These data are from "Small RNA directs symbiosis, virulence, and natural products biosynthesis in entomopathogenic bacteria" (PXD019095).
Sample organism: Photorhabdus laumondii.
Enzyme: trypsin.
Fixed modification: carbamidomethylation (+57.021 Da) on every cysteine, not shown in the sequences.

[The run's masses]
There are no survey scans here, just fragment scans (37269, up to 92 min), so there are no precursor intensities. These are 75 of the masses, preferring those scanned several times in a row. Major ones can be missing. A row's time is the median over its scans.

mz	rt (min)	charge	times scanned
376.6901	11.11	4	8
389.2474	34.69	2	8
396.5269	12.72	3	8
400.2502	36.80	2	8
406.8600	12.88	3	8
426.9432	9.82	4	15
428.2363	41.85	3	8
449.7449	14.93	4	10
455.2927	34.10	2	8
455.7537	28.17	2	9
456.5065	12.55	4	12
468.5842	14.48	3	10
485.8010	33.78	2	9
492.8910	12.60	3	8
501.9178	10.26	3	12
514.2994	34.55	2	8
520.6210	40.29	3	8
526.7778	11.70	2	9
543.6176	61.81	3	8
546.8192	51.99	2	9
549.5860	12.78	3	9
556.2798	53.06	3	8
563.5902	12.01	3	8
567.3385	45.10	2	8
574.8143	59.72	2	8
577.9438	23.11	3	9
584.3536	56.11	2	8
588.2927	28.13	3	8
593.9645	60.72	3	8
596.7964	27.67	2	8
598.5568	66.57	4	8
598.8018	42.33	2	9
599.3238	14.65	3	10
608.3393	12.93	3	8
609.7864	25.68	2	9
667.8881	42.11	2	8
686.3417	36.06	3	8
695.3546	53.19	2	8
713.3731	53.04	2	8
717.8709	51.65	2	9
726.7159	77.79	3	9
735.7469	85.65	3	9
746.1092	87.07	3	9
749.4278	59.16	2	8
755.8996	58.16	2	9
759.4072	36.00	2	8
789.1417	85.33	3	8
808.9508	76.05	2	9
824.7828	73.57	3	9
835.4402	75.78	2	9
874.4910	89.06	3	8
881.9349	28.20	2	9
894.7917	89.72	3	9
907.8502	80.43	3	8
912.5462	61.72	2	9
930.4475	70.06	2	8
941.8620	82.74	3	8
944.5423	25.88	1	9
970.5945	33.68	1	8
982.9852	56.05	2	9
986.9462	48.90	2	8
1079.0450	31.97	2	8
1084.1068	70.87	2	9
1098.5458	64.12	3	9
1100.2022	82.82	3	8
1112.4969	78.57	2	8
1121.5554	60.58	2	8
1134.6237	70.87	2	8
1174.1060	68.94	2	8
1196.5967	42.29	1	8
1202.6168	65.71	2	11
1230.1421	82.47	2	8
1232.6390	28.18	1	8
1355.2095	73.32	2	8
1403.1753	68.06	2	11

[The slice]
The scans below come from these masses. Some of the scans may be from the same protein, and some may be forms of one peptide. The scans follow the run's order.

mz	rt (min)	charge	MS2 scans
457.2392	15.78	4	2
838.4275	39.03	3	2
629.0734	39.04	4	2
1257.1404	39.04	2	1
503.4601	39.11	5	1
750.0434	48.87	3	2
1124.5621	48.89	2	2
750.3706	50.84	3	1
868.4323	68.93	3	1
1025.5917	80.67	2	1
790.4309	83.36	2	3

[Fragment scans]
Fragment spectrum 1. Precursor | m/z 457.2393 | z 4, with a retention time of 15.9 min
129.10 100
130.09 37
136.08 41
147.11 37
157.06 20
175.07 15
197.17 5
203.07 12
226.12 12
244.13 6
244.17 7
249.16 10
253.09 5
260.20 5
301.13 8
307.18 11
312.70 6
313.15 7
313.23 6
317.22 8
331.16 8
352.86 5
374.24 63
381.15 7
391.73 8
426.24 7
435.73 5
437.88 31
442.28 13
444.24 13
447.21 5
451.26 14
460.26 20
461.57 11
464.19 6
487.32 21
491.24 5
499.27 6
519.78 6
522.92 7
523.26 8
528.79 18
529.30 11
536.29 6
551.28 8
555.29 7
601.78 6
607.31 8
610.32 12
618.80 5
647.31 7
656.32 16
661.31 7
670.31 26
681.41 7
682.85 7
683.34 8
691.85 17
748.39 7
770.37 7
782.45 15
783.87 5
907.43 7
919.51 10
Suggested sequence: SDKIYYHHTGHIGGIK, probability 99%
Annotation:
129.10 100 y1-H2O
130.09 37 y1-NH3
136.08 41 Y immonium
147.11 37 y1
157.06 20 unknown
175.07 15 a2
197.17 5 unknown
203.07 12 b2
226.12 12 unknown
244.13 6 internal DK
244.17 7 y5++
249.16 10 unknown
253.09 5 unknown
260.20 5 y2
301.13 8 internal YH
307.18 11 y9+++
312.70 6 y6++
313.15 7 b3-H2O
313.23 6 unknown
317.22 8 y3
331.16 8 b3
352.86 5 y10+++
374.24 63 y4
381.15 7 unknown
391.73 8 y8++
426.24 7 b4-H2O
435.73 5 unknown
437.88 31 unknown
442.28 13 unknown
444.24 13 b4
447.21 5 b11+++
451.26 14 y9-H2O++
460.26 20 y9++
461.57 11 y12+++
464.19 6 internal YYH
487.32 21 y5
491.24 5 unknown
499.27 6 y13+++
519.78 6 y10-H2O++
522.92 7 b14+++
523.26 8 b14+++ isotope
528.79 18 y10++
529.30 11 y10++ isotope
536.29 6 unknown
551.28 8 unknown
555.29 7 unknown
601.78 6 b10++
607.31 8 b5
610.32 12 y11++
618.80 5 unknown
647.31 7 unknown
656.32 16 unknown
661.31 7 b11-H2O++
670.31 26 b11++
681.41 7 y7
682.85 7 y12-H2O++
683.34 8 y12-NH3++
691.85 17 y12++
748.39 7 y13++
770.37 7 b6
782.45 15 y8
783.87 5 b14++
907.43 7 b7
919.51 10 y9

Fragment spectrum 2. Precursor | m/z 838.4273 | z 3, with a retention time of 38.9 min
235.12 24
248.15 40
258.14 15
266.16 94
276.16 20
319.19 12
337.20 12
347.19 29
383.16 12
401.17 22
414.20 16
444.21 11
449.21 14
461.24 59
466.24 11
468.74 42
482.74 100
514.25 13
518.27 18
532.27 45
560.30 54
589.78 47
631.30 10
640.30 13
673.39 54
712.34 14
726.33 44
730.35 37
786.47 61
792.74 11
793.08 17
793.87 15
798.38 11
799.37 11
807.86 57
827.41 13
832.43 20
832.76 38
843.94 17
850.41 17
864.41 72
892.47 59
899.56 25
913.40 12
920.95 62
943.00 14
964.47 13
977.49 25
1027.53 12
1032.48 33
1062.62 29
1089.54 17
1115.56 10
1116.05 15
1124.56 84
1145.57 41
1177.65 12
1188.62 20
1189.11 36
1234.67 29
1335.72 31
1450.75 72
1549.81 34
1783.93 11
Suggested sequence: HKAEYTPHVDTGDYIIIVNAEK, probability 99%
Annotation:
235.12 24 internal PH
248.15 40 b2-H2O
258.14 15 y2-H2O
266.16 94 b2
276.16 20 y2
319.19 12 b3-H2O
337.20 12 b3
347.19 29 y3
383.16 12 unknown
401.17 22 unknown
414.20 16 b7++
444.21 11 y4-NH3
449.21 14 b4-NH3
461.24 59 y4
466.24 11 b4
468.74 42 unknown
482.74 100 b8++
514.25 13 unknown
518.27 18 unknown
532.27 45 b9++
560.30 54 y5
589.78 47 b10++
631.30 10 b11-H2O++
640.30 13 b11++
673.39 54 y6
712.34 14 b6-H2O
726.33 44 b13++
730.35 37 b6
786.47 61 y7
792.74 11 y21+++
793.08 17 y21+++ isotope
793.87 15 unknown
798.38 11 unknown
799.37 11 unknown
807.86 57 b14++
827.41 13 b7
832.43 20 prec-H2O+++
832.76 38 prec-NH3+++
843.94 17 y15++
850.41 17 unknown
864.41 72 b15++
892.47 59 y16++
899.56 25 y8
913.40 12 unknown
920.95 62 b16++
943.00 14 y17++
964.47 13 b8
977.49 25 b17++
1027.53 12 unknown
1032.48 33 unknown
1062.62 29 y9
1089.54 17 unknown
1115.56 10 y20-H2O++
1116.05 15 y20-NH3++
1124.56 84 y20++
1145.57 41 unknown
1177.65 12 y10
1188.62 20 y21++
1189.11 36 y21++ isotope
1234.67 29 y11
1335.72 31 y12
1450.75 72 y13
1549.81 34 y14
1783.93 11 y16

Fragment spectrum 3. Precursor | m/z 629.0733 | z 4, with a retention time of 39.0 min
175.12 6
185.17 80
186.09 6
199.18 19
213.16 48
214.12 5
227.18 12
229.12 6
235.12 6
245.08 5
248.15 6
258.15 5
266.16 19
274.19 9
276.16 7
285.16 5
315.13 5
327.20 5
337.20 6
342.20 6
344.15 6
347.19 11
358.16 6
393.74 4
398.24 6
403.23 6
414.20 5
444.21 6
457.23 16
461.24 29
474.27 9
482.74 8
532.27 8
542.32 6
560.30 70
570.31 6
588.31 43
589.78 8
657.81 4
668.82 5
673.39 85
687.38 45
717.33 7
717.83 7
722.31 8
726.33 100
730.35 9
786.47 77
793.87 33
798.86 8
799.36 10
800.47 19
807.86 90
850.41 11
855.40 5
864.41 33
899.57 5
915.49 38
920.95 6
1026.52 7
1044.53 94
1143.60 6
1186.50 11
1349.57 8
Same neutral mass as scan 2, in a different charge state and at about the same time. Recurring here: scan 2's b15++, b16++, y2, y3, y4, y5, y6 and y7.
Suggested sequence: HKAEYTPHVDTGDYIIIVNAEK, probability 99%
Annotation:
175.12 6 unknown
185.17 80 internal IV-CO
186.09 6 internal NA
199.18 19 internal II-CO
213.16 48 internal IV
214.12 5 internal VN
227.18 12 internal II
229.12 6 unknown
235.12 6 internal PH
245.08 5 unknown
248.15 6 b2-H2O
258.15 5 y2-H2O
266.16 19 b2
274.19 9 unknown
276.16 7 y2
285.16 5 internal VNA
315.13 5 internal NAE
327.20 5 internal IVN
337.20 6 b3
342.20 6 unknown
344.15 6 unknown
347.19 11 y3
358.16 6 unknown
393.74 4 y7++
398.24 6 internal IVNA
403.23 6 unknown
414.20 5 internal VNAE
444.21 6 y4-NH3
457.23 16 unknown
461.24 29 y4
474.27 9 unknown
482.74 8 b8++
532.27 8 b9++
542.32 6 unknown
560.30 70 y5
570.31 6 unknown
588.31 43 unknown
589.78 8 b10++
657.81 4 unknown
668.82 5 b12++
673.39 85 y6
687.38 45 unknown
717.33 7 b13-H2O++
717.83 7 b13-H2O++ isotope
722.31 8 unknown
726.33 100 b13++
730.35 9 b6
786.47 77 y7
793.87 33 unknown
798.86 8 b14-H2O++
799.36 10 b14-H2O++ isotope
800.47 19 unknown
807.86 90 b14++
850.41 11 unknown
855.40 5 b15-H2O++
864.41 33 b15++
899.57 5 unknown
915.49 38 unknown
920.95 6 b16++
1026.52 7 unknown
1044.53 94 unknown
1143.60 6 unknown
1186.50 11 unknown
1349.57 8 unknown

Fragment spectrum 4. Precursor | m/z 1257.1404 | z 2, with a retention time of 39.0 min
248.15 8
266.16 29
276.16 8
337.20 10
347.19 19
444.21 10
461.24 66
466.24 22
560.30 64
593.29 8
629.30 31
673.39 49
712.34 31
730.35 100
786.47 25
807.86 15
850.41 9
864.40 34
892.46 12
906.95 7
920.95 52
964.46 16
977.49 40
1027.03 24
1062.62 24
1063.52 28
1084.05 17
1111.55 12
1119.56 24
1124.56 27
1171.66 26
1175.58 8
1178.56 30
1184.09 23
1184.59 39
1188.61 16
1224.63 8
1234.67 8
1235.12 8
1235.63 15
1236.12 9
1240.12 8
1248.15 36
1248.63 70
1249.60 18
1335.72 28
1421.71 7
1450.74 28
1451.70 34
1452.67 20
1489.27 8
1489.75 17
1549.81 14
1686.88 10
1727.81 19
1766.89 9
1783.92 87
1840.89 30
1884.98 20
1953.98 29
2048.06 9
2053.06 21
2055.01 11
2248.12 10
Same neutral mass as scan 3, in a different charge state and at about the same time. Shared peaks include scan 3's b15++, b16++, y2, y3, y4, y5, y6 and y7.
Suggested sequence: HKAEYTPHVDTGDYIIIVNAEK, probability 99%
Annotation:
248.15 8 b2-H2O
266.16 29 b2
276.16 8 y2
337.20 10 b3
347.19 19 y3
444.21 10 y4-NH3
461.24 66 y4
466.24 22 b4
560.30 64 y5
593.29 8 unknown
629.30 31 b5
673.39 49 y6
712.34 31 b6-H2O
730.35 100 b6
786.47 25 y7
807.86 15 b14++
850.41 9 unknown
864.40 34 b15++
892.46 12 y16++
906.95 7 unknown
920.95 52 b16++
964.46 16 b8
977.49 40 b17++
1027.03 24 b18++
1062.62 24 y9
1063.52 28 unknown
1084.05 17 b19++
1111.55 12 unknown
1119.56 24 b20++
1124.56 27 y20++
1171.66 26 unknown
1175.58 8 b21-NH3++
1178.56 30 b10
1184.09 23 b21++
1184.59 39 b21++ isotope
1188.61 16 y21++
1224.63 8 unknown
1234.67 8 y11
1235.12 8 unknown
1235.63 15 unknown
1236.12 9 unknown
1240.12 8 unknown
1248.15 36 unknown
1248.63 70 prec-NH3++
1249.60 18 unknown
1335.72 28 y12
1421.71 7 unknown
1450.74 28 y13
1451.70 34 unknown
1452.67 20 unknown
1489.27 8 unknown
1489.75 17 unknown
1549.81 14 y14
1686.88 10 y15
1727.81 19 b15
1766.89 9 y16-NH3
1783.92 87 y16
1840.89 30 b16
1884.98 20 y17
1953.98 29 b17
2048.06 9 unknown
2053.06 21 unknown
2055.01 11 unknown
2248.12 10 y20

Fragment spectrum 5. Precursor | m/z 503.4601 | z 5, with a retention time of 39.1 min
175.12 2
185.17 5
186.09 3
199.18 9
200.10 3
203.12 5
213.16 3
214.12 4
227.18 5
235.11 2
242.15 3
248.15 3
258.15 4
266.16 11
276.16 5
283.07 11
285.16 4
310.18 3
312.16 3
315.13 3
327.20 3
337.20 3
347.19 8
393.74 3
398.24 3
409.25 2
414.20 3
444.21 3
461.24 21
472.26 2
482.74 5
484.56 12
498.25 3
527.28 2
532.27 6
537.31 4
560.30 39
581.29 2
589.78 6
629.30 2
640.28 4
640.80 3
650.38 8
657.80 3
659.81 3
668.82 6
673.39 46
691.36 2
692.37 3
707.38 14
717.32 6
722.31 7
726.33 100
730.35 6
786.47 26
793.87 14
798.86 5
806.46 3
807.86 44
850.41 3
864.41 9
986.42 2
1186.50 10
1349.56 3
Same neutral mass as scan 3, in a different charge state and at about the same time. The peaks in common include that scan's b15++, y2, y3, y4, y5, y6, y7 and y7++.
Suggested sequence: HKAEYTPHVDTGDYIIIVNAEK, probability 99%
Annotation:
175.12 2 unknown
185.17 5 internal IV-CO
186.09 3 internal NA
199.18 9 internal II-CO
200.10 3 unknown
203.12 5 unknown
213.16 3 internal IV
214.12 4 internal VN
227.18 5 internal II
235.11 2 unknown
242.15 3 unknown
248.15 3 b2-H2O
258.15 4 y2-H2O
266.16 11 b2
276.16 5 y2
283.07 11 unknown
285.16 4 internal VNA
310.18 3 unknown
312.16 3 unknown
315.13 3 internal NAE
327.20 3 internal IVN
337.20 3 b3
347.19 8 y3
393.74 3 y7++
398.24 3 internal IVNA
409.25 2 unknown
414.20 3 internal VNAE
444.21 3 y4-NH3
461.24 21 y4
472.26 2 unknown
482.74 5 b8++
484.56 12 b13+++
498.25 3 unknown
527.28 2 unknown
532.27 6 b9++
537.31 4 unknown
560.30 39 y5
581.29 2 unknown
589.78 6 b10++
629.30 2 b5
640.28 4 unknown
640.80 3 unknown
650.38 8 unknown
657.80 3 unknown
659.81 3 b12-H2O++
668.82 6 b12++
673.39 46 y6
691.36 2 unknown
692.37 3 unknown
707.38 14 unknown
717.32 6 b13-H2O++
722.31 7 unknown
726.33 100 b13++
730.35 6 b6
786.47 26 y7
793.87 14 unknown
798.86 5 b14-H2O++
806.46 3 unknown
807.86 44 b14++
850.41 3 unknown
864.41 9 b15++
986.42 2 unknown
1186.50 10 unknown
1349.56 3 unknown

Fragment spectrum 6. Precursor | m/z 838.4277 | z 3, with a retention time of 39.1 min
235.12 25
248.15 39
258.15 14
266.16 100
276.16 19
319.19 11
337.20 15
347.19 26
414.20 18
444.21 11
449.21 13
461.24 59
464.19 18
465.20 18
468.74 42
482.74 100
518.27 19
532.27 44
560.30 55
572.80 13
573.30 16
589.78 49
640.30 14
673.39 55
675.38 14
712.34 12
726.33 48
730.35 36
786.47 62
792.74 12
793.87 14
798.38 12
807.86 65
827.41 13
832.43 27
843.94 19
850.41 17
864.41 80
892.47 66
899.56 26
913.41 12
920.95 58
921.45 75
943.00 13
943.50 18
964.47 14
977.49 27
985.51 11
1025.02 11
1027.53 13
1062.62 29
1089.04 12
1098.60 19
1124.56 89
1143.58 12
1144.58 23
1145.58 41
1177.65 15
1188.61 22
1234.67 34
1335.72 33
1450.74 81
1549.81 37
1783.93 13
Same precursor as scan 2 and at about the same time. Shared peaks include scan 2's y13, y14, y15++, y16, y16++, y20++, y21++ and y21+++.
Suggested sequence: HKAEYTPHVDTGDYIIIVNAEK, probability 99%
Annotation:
235.12 25 internal PH
248.15 39 b2-H2O
258.15 14 y2-H2O
266.16 100 b2
276.16 19 y2
319.19 11 b3-H2O
337.20 15 b3
347.19 26 y3
414.20 18 b7++
444.21 11 y4-NH3
449.21 13 b4-NH3
461.24 59 y4
464.19 18 unknown
465.20 18 internal AEYT
468.74 42 unknown
482.74 100 b8++
518.27 19 unknown
532.27 44 b9++
560.30 55 y5
572.80 13 unknown
573.30 16 unknown
589.78 49 b10++
640.30 14 b11++
673.39 55 y6
675.38 14 unknown
712.34 12 b6-H2O
726.33 48 b13++
730.35 36 b6
786.47 62 y7
792.74 12 y21+++
793.87 14 unknown
798.38 12 unknown
807.86 65 b14++
827.41 13 b7
832.43 27 prec-H2O+++
843.94 19 y15++
850.41 17 unknown
864.41 80 b15++
892.47 66 y16++
899.56 26 y8
913.41 12 unknown
920.95 58 b16++
921.45 75 b16++ isotope
943.00 13 unknown
943.50 18 unknown
964.47 14 b8
977.49 27 b17++
985.51 11 unknown
1025.02 11 unknown
1027.53 13 unknown
1062.62 29 y9
1089.04 12 y19++
1098.60 19 unknown
1124.56 89 y20++
1143.58 12 unknown
1144.58 23 unknown
1145.58 41 unknown
1177.65 15 y10
1188.61 22 y21++
1234.67 34 y11
1335.72 33 y12
1450.74 81 y13
1549.81 37 y14
1783.93 13 y16

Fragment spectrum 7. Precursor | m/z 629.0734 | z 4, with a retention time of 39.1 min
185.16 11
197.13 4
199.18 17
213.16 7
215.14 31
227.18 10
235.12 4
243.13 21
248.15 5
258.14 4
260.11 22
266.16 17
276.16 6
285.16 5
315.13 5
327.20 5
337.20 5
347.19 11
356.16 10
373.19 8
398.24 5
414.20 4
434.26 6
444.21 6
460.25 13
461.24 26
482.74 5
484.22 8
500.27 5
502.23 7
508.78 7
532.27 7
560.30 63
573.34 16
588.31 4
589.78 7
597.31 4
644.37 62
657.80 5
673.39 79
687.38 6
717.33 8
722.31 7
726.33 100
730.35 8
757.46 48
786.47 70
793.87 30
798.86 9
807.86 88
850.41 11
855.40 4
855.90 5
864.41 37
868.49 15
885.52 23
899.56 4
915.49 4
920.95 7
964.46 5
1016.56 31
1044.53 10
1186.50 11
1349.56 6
The same neutral mass as scan 5, in a different charge state and at about the same time. Shared peaks include that scan's b14++, b15++, y2, y3, y4, y5, y6 and y7.
Suggested sequence: HKAEYTPHVDTGDYIIIVNAEK, probability 99%
Annotation:
185.16 11 internal IV-CO
197.13 4 unknown
199.18 17 internal II-CO
213.16 7 internal IV
215.14 31 unknown
227.18 10 internal II
235.12 4 internal PH
243.13 21 unknown
248.15 5 b2-H2O
258.14 4 y2-H2O
260.11 22 unknown
266.16 17 b2
276.16 6 y2
285.16 5 internal VNA
315.13 5 internal NAE
327.20 5 internal IVN
337.20 5 b3
347.19 11 y3
356.16 10 unknown
373.19 8 unknown
398.24 5 internal IVNA
414.20 4 internal VNAE
434.26 6 unknown
444.21 6 y4-NH3
460.25 13 unknown
461.24 26 y4
482.74 5 b8++
484.22 8 unknown
500.27 5 unknown
502.23 7 unknown
508.78 7 unknown
532.27 7 b9++
560.30 63 y5
573.34 16 unknown
588.31 4 unknown
589.78 7 b10++
597.31 4 unknown
644.37 62 unknown
657.80 5 unknown
673.39 79 y6
687.38 6 unknown
717.33 8 b13-H2O++
722.31 7 unknown
726.33 100 b13++
730.35 8 b6
757.46 48 unknown
786.47 70 y7
793.87 30 unknown
798.86 9 b14-H2O++
807.86 88 b14++
850.41 11 unknown
855.40 4 b15-H2O++
855.90 5 b15-H2O++ isotope
864.41 37 b15++
868.49 15 unknown
885.52 23 unknown
899.56 4 y8
915.49 4 unknown
920.95 7 b16++
964.46 5 b8
1016.56 31 unknown
1044.53 10 unknown
1186.50 11 unknown
1349.56 6 unknown
Likely interfering peptide: EIMQIALNQAK (2+), giving b2 243.13, y4 460.25, b4 502.23, y5 573.34, y6 644.37, y7 757.46, y8 885.52, y9 1016.56

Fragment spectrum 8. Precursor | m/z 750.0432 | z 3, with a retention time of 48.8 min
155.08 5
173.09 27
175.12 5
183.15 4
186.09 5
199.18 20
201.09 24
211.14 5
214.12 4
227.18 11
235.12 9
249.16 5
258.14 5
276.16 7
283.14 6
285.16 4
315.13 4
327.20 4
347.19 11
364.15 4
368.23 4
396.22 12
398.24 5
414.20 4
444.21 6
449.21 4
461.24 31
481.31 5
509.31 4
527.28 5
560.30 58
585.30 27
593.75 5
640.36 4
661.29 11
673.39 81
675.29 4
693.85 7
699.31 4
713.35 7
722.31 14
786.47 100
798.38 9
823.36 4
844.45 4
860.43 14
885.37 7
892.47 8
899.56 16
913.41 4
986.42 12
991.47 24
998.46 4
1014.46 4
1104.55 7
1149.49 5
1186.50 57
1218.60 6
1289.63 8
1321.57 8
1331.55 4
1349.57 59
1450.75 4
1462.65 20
Against scan 2, this peptide measures about 265.15 Da lighter. The peaks in common include scan 2's y3, y4, y5, y6, y7, y8, y13 and y16++. Shifted by that mass, divided by the ion's charge: that scan's b4 to 201.09 (b2 here), b8 to 699.31 (b6 here), b13++ to 593.75 (b11++ here), b14++ to 675.29 (b12++ here).
Suggested sequence: AEYTPHVDTGDYIIIVNAEK, probability 99%
Annotation:
155.08 5 unknown
173.09 27 a2
175.12 5 unknown
183.15 4 unknown
186.09 5 internal NA
199.18 20 internal II-CO
201.09 24 b2
211.14 5 unknown
214.12 4 internal VN
227.18 11 internal II
235.12 9 internal PH
249.16 5 unknown
258.14 5 y2-H2O
276.16 7 y2
283.14 6 unknown
285.16 4 internal VNA
315.13 4 internal NAE
327.20 4 internal IVN
347.19 11 y3
364.15 4 b3
368.23 4 unknown
396.22 12 unknown
398.24 5 internal IVNA
414.20 4 internal VNAE
444.21 6 y4-NH3
449.21 4 internal PHVD
461.24 31 y4
481.31 5 unknown
509.31 4 unknown
527.28 5 unknown
560.30 58 y5
585.30 27 unknown
593.75 5 b11++
640.36 4 unknown
661.29 11 unknown
673.39 81 y6
675.29 4 b12++
693.85 7 unknown
699.31 4 b6
713.35 7 unknown
722.31 14 unknown
786.47 100 y7
798.38 9 b7
823.36 4 unknown
844.45 4 unknown
860.43 14 unknown
885.37 7 unknown
892.47 8 y16++
899.56 16 y8
913.41 4 b8
986.42 12 unknown
991.47 24 unknown
998.46 4 unknown
1014.46 4 b9
1104.55 7 unknown
1149.49 5 unknown
1186.50 57 b11
1218.60 6 unknown
1289.63 8 unknown
1321.57 8 a12
1331.55 4 b12-H2O
1349.57 59 b12
1450.75 4 y13
1462.65 20 b13

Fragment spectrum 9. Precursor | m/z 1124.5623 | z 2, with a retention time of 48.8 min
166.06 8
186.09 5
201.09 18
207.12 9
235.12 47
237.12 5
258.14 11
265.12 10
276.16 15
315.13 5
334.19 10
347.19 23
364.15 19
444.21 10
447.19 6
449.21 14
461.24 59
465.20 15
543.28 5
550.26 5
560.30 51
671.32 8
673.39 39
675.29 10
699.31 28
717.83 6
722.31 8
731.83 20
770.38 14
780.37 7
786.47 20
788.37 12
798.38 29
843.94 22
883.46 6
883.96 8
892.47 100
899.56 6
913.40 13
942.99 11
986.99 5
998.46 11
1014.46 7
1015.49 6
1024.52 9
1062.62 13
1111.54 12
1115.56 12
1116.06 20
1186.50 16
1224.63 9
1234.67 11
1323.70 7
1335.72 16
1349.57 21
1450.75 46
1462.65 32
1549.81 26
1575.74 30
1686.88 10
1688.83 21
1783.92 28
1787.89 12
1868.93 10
The same neutral mass as scan 8, at another charge and at about the same time. Recurring here: that scan's y3, y4, y5, y6, y7, y8, y13 and y16++.
Suggested sequence: AEYTPHVDTGDYIIIVNAEK, probability 99%
Annotation:
166.06 8 unknown
186.09 5 internal NA
201.09 18 b2
207.12 9 internal PH-CO
235.12 47 internal PH
237.12 5 internal YT-CO
258.14 11 y2-H2O
265.12 10 internal YT
276.16 15 y2
315.13 5 internal NAE
334.19 10 internal PHV
347.19 23 y3
364.15 19 b3
444.21 10 y4-NH3
447.19 6 b4-H2O
449.21 14 internal PHVD
461.24 59 y4
465.20 15 b4
543.28 5 y5-NH3
550.26 5 internal PHVDT
560.30 51 y5
671.32 8 a6
673.39 39 y6
675.29 10 b12++
699.31 28 b6
717.83 6 unknown
722.31 8 unknown
731.83 20 b13++
770.38 14 a7
780.37 7 b7-H2O
786.47 20 y7
788.37 12 b14++
798.38 29 b7
843.94 22 y15++
883.46 6 y16-H2O++
883.96 8 y16-NH3++
892.47 100 y16++
899.56 6 y8
913.40 13 b8
942.99 11 y17++
986.99 5 b18++
998.46 11 unknown
1014.46 7 b9
1015.49 6 unknown
1024.52 9 y18++
1062.62 13 y9
1111.54 12 unknown
1115.56 12 prec-H2O++
1116.06 20 prec-NH3++
1186.50 16 b11
1224.63 9 unknown
1234.67 11 y11
1323.70 7 unknown
1335.72 16 y12
1349.57 21 b12
1450.75 46 y13
1462.65 32 b13
1549.81 26 y14
1575.74 30 b14
1686.88 10 y15
1688.83 21 b15
1783.92 28 y16
1787.89 12 b16
1868.93 10 unknown

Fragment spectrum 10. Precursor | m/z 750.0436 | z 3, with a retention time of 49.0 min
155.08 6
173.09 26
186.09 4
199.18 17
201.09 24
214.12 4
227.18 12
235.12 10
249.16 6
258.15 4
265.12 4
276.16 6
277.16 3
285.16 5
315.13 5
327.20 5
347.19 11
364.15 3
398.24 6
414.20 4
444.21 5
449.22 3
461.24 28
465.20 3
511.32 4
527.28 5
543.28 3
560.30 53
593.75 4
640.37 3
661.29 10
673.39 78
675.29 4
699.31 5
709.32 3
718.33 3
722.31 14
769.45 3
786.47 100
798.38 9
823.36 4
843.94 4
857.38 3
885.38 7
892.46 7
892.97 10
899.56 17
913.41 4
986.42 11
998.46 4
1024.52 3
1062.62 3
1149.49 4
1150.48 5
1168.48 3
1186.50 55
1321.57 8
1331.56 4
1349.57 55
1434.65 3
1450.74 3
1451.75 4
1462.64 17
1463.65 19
The same neutral mass as scan 9, in a different charge state and at about the same time. Shared peaks include that scan's y6, y7, y8, y9, y13, y15++, y16++ and y18++.
Suggested sequence: AEYTPHVDTGDYIIIVNAEK, probability 99%
Annotation:
155.08 6 unknown
173.09 26 a2
186.09 4 internal NA
199.18 17 internal II-CO
201.09 24 b2
214.12 4 internal VN
227.18 12 internal II
235.12 10 internal PH
249.16 6 internal YI-CO
258.15 4 y2-H2O
265.12 4 internal YT
276.16 6 y2
277.16 3 internal YI
285.16 5 internal VNA
315.13 5 internal NAE
327.20 5 internal IVN
347.19 11 y3
364.15 3 b3
398.24 6 internal IVNA
414.20 4 internal VNAE
444.21 5 y4-NH3
449.22 3 internal PHVD
461.24 28 y4
465.20 3 b4
511.32 4 unknown
527.28 5 unknown
543.28 3 y5-NH3
560.30 53 y5
593.75 4 b11++
640.37 3 unknown
661.29 10 unknown
673.39 78 y6
675.29 4 b12++
699.31 5 b6
709.32 3 unknown
718.33 3 unknown
722.31 14 unknown
769.45 3 y7-NH3
786.47 100 y7
798.38 9 b7
823.36 4 unknown
843.94 4 y15++
857.38 3 unknown
885.38 7 unknown
892.46 7 y16++
892.97 10 y16++ isotope
899.56 17 y8
913.41 4 b8
986.42 11 unknown
998.46 4 unknown
1024.52 3 y18++
1062.62 3 y9
1149.49 4 unknown
1150.48 5 unknown
1168.48 3 unknown
1186.50 55 b11
1321.57 8 a12
1331.56 4 b12-H2O
1349.57 55 b12
1434.65 3 a13
1450.74 3 y13
1451.75 4 y13 isotope
1462.64 17 b13
1463.65 19 b13 isotope

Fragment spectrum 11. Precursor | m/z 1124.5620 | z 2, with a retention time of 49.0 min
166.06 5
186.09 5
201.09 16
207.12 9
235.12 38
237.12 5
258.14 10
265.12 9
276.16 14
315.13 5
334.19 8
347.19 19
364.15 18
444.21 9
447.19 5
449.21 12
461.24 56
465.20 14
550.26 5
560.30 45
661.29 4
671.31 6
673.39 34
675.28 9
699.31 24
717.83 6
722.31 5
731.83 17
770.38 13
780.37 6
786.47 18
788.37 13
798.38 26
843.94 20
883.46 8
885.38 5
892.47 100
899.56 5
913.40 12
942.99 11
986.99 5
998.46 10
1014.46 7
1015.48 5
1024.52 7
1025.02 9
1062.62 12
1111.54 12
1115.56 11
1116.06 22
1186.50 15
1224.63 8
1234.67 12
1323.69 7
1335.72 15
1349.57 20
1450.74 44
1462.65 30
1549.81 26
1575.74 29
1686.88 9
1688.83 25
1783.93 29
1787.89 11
Same neutral mass as scan 10, in a different charge state and at about the same time. The peaks in common include scan 10's y6, y7, y8, y9, y13, y15++, y16++ and y18++.
Suggested sequence: AEYTPHVDTGDYIIIVNAEK, probability 99%
Annotation:
166.06 5 unknown
186.09 5 internal NA
201.09 16 b2
207.12 9 internal PH-CO
235.12 38 internal PH
237.12 5 internal YT-CO
258.14 10 y2-H2O
265.12 9 internal YT
276.16 14 y2
315.13 5 internal NAE
334.19 8 internal PHV
347.19 19 y3
364.15 18 b3
444.21 9 y4-NH3
447.19 5 b4-H2O
449.21 12 internal PHVD
461.24 56 y4
465.20 14 b4
550.26 5 internal PHVDT
560.30 45 y5
661.29 4 unknown
671.31 6 a6
673.39 34 y6
675.28 9 b12++
699.31 24 b6
717.83 6 unknown
722.31 5 unknown
731.83 17 b13++
770.38 13 a7
780.37 6 b7-H2O
786.47 18 y7
788.37 13 b14++
798.38 26 b7
843.94 20 y15++
883.46 8 y16-H2O++
885.38 5 unknown
892.47 100 y16++
899.56 5 y8
913.40 12 b8
942.99 11 y17++
986.99 5 b18++
998.46 10 unknown
1014.46 7 b9
1015.48 5 unknown
1024.52 7 y18++
1025.02 9 y18++ isotope
1062.62 12 y9
1111.54 12 unknown
1115.56 11 prec-H2O++
1116.06 22 prec-NH3++
1186.50 15 b11
1224.63 8 unknown
1234.67 12 y11
1323.69 7 unknown
1335.72 15 y12
1349.57 20 b12
1450.74 44 y13
1462.65 30 b13
1549.81 26 y14
1575.74 29 b14
1686.88 9 y15
1688.83 25 b15
1783.93 29 y16
1787.89 11 b16

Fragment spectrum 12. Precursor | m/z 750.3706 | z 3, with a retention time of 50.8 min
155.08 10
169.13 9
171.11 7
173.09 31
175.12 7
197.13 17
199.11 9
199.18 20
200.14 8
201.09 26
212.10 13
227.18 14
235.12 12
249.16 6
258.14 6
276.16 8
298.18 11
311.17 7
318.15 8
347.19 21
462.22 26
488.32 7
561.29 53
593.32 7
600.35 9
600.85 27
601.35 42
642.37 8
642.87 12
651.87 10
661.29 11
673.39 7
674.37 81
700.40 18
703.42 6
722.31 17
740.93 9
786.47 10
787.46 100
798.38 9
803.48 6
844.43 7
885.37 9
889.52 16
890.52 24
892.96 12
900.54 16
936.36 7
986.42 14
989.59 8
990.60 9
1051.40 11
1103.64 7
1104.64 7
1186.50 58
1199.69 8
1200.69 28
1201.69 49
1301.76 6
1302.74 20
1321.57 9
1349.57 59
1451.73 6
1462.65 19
Relative to scan 9, the neutral mass is about 0.98 Da heavier. The peaks in common include scan 9's b2, b7, b11, b12, b13, y2 and y3. Shifted by that mass: scan 9's y4 to 462.22, y5 to 561.29, y6 to 674.37, y7 to 787.46, y8 to 900.54.
Suggested sequence: AEYTPHVDTGDYIIIVN[Deamidated]AEK, probability 99%
Annotation:
155.08 10 unknown
169.13 9 unknown
171.11 7 internal TP-CO
173.09 31 a2
175.12 7 unknown
197.13 17 unknown
199.11 9 internal TP
199.18 20 internal II-CO
200.14 8 unknown
201.09 26 b2
212.10 13 unknown
227.18 14 internal II
235.12 12 internal PH
249.16 6 unknown
258.14 6 y2-H2O
276.16 8 y2
298.18 11 unknown
311.17 7 unknown
318.15 8 unknown
347.19 21 y3
462.22 26 y4
488.32 7 unknown
561.29 53 y5
593.32 7 unknown
600.35 9 unknown
600.85 27 unknown
601.35 42 unknown
642.37 8 unknown
642.87 12 unknown
651.87 10 unknown
661.29 11 unknown
673.39 7 unknown
674.37 81 y6
700.40 18 unknown
703.42 6 unknown
722.31 17 unknown
740.93 9 unknown
786.47 10 unknown
787.46 100 y7
798.38 9 b7
803.48 6 unknown
844.43 7 y15++
885.37 9 unknown
889.52 16 unknown
890.52 24 unknown
892.96 12 y16++
900.54 16 y8
936.36 7 unknown
986.42 14 unknown
989.59 8 unknown
990.60 9 unknown
1051.40 11 unknown
1103.64 7 unknown
1104.64 7 unknown
1186.50 58 b11
1199.69 8 unknown
1200.69 28 unknown
1201.69 49 unknown
1301.76 6 unknown
1302.74 20 unknown
1321.57 9 a12
1349.57 59 b12
1451.73 6 y13
1462.65 19 b13

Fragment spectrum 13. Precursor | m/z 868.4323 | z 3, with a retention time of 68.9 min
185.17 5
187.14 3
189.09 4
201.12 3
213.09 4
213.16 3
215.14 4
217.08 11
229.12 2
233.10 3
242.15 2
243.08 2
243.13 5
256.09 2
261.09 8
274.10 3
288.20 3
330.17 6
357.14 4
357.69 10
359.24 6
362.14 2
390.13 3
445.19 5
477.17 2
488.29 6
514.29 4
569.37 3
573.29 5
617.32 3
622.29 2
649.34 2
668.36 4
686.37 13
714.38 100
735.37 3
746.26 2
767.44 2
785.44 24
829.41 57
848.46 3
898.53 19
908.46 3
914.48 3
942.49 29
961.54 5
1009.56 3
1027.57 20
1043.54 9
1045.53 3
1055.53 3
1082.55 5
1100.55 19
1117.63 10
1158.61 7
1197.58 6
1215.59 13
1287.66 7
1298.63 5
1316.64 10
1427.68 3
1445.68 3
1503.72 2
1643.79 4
Suggested sequence: unidentified

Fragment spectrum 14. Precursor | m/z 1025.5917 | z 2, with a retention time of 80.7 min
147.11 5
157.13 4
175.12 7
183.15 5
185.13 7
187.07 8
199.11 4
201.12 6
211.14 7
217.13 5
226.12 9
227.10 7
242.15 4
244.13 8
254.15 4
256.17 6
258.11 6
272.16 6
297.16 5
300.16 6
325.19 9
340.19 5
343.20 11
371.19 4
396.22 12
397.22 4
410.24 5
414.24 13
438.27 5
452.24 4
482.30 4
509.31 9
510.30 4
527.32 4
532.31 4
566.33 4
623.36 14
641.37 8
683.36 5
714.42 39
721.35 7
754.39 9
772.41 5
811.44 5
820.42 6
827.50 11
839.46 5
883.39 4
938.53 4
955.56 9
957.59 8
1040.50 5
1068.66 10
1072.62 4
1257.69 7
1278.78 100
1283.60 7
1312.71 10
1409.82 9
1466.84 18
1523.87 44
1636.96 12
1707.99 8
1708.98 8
Suggested sequence: AATVALGGMPILQIPSELLR, probability 99%
Annotation:
147.11 5 unknown
157.13 4 internal AL-CO
175.12 7 y1
183.15 5 internal PI-CO
185.13 7 internal AL
187.07 8 unknown
199.11 4 unknown
201.12 6 internal TV
211.14 7 internal PI
217.13 5 unknown
226.12 9 b3-H2O
227.10 7 unknown
242.15 4 internal LQ
244.13 8 b3
254.15 4 internal ATV-H2O
256.17 6 unknown
258.11 6 unknown
272.16 6 internal ATV
297.16 5 unknown
300.16 6 unknown
325.19 9 b4-H2O
340.19 5 unknown
343.20 11 b4
371.19 4 unknown
396.22 12 b5-H2O
397.22 4 unknown
410.24 5 unknown
414.24 13 b5
438.27 5 unknown
452.24 4 unknown
482.30 4 unknown
509.31 9 b6-H2O
510.30 4 unknown
527.32 4 b6
532.31 4 unknown
566.33 4 b7-H2O
623.36 14 b8-H2O
641.37 8 b8
683.36 5 unknown
714.42 39 y6
721.35 7 unknown
754.39 9 b9-H2O
772.41 5 b9
811.44 5 unknown
820.42 6 unknown
827.50 11 y7
839.46 5 unknown
883.39 4 unknown
938.53 4 y8-NH3
955.56 9 y8
957.59 8 unknown
1040.50 5 unknown
1068.66 10 y9
1072.62 4 unknown
1257.69 7 unknown
1278.78 100 y11
1283.60 7 unknown
1312.71 10 unknown
1409.82 9 y12
1466.84 18 y13
1523.87 44 y14
1636.96 12 y15
1707.99 8 y16
1708.98 8 y16 isotope
Likely interfering peptide: DAIPELGLLTDVALDPFTTHGQDGIIDQDGYVMNDITK (4+), giving y1 147.11, b2 187.07, b3 300.16, b4 397.22, y6 721.35, y7 820.42, y11 1283.60

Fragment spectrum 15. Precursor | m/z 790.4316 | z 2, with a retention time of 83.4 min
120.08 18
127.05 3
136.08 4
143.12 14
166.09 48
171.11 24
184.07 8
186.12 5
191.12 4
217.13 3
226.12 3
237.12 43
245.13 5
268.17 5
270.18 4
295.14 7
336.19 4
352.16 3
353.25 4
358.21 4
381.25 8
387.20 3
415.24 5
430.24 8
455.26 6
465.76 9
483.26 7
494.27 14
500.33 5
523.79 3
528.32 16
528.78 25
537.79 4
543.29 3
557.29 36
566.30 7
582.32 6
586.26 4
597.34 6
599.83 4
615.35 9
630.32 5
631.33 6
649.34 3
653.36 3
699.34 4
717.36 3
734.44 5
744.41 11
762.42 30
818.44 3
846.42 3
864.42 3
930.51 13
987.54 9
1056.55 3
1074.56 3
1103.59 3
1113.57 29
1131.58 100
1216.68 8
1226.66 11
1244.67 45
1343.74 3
Suggested sequence: unassigned

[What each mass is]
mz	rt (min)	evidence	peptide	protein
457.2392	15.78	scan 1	SDKIYYHHTGHIGGIK	rplM
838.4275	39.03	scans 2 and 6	HKAEYTPHVDTGDYIIIVNAEK	rplM
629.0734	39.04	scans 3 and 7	HKAEYTPHVDTGDYIIIVNAEK	rplM
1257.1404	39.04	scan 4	HKAEYTPHVDTGDYIIIVNAEK	rplM
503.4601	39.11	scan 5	HKAEYTPHVDTGDYIIIVNAEK	rplM
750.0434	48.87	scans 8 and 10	AEYTPHVDTGDYIIIVNAEK	rplM
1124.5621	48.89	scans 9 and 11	AEYTPHVDTGDYIIIVNAEK	rplM
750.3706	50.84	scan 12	AEYTPHVDTGDYIIIVN[Deamidated]AEK	rplM
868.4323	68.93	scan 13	unknown	-
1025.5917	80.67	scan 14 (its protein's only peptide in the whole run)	AATVALGGMPILQIPSELLR	Wadjet protein JetD C-terminal domain-containing protein (A0A6L9JK06) (rests on one peptide)
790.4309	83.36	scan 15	unknown	-

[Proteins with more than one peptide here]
- Scans 1, 2, 3, 4, 5, 6, 7, 8, 9, 10, 11 and 12: 3 peptides of Large ribosomal subunit protein uL13 (rplM, Q7N078). These scans cover residues 40-61 and 70-85 of its 142 residues.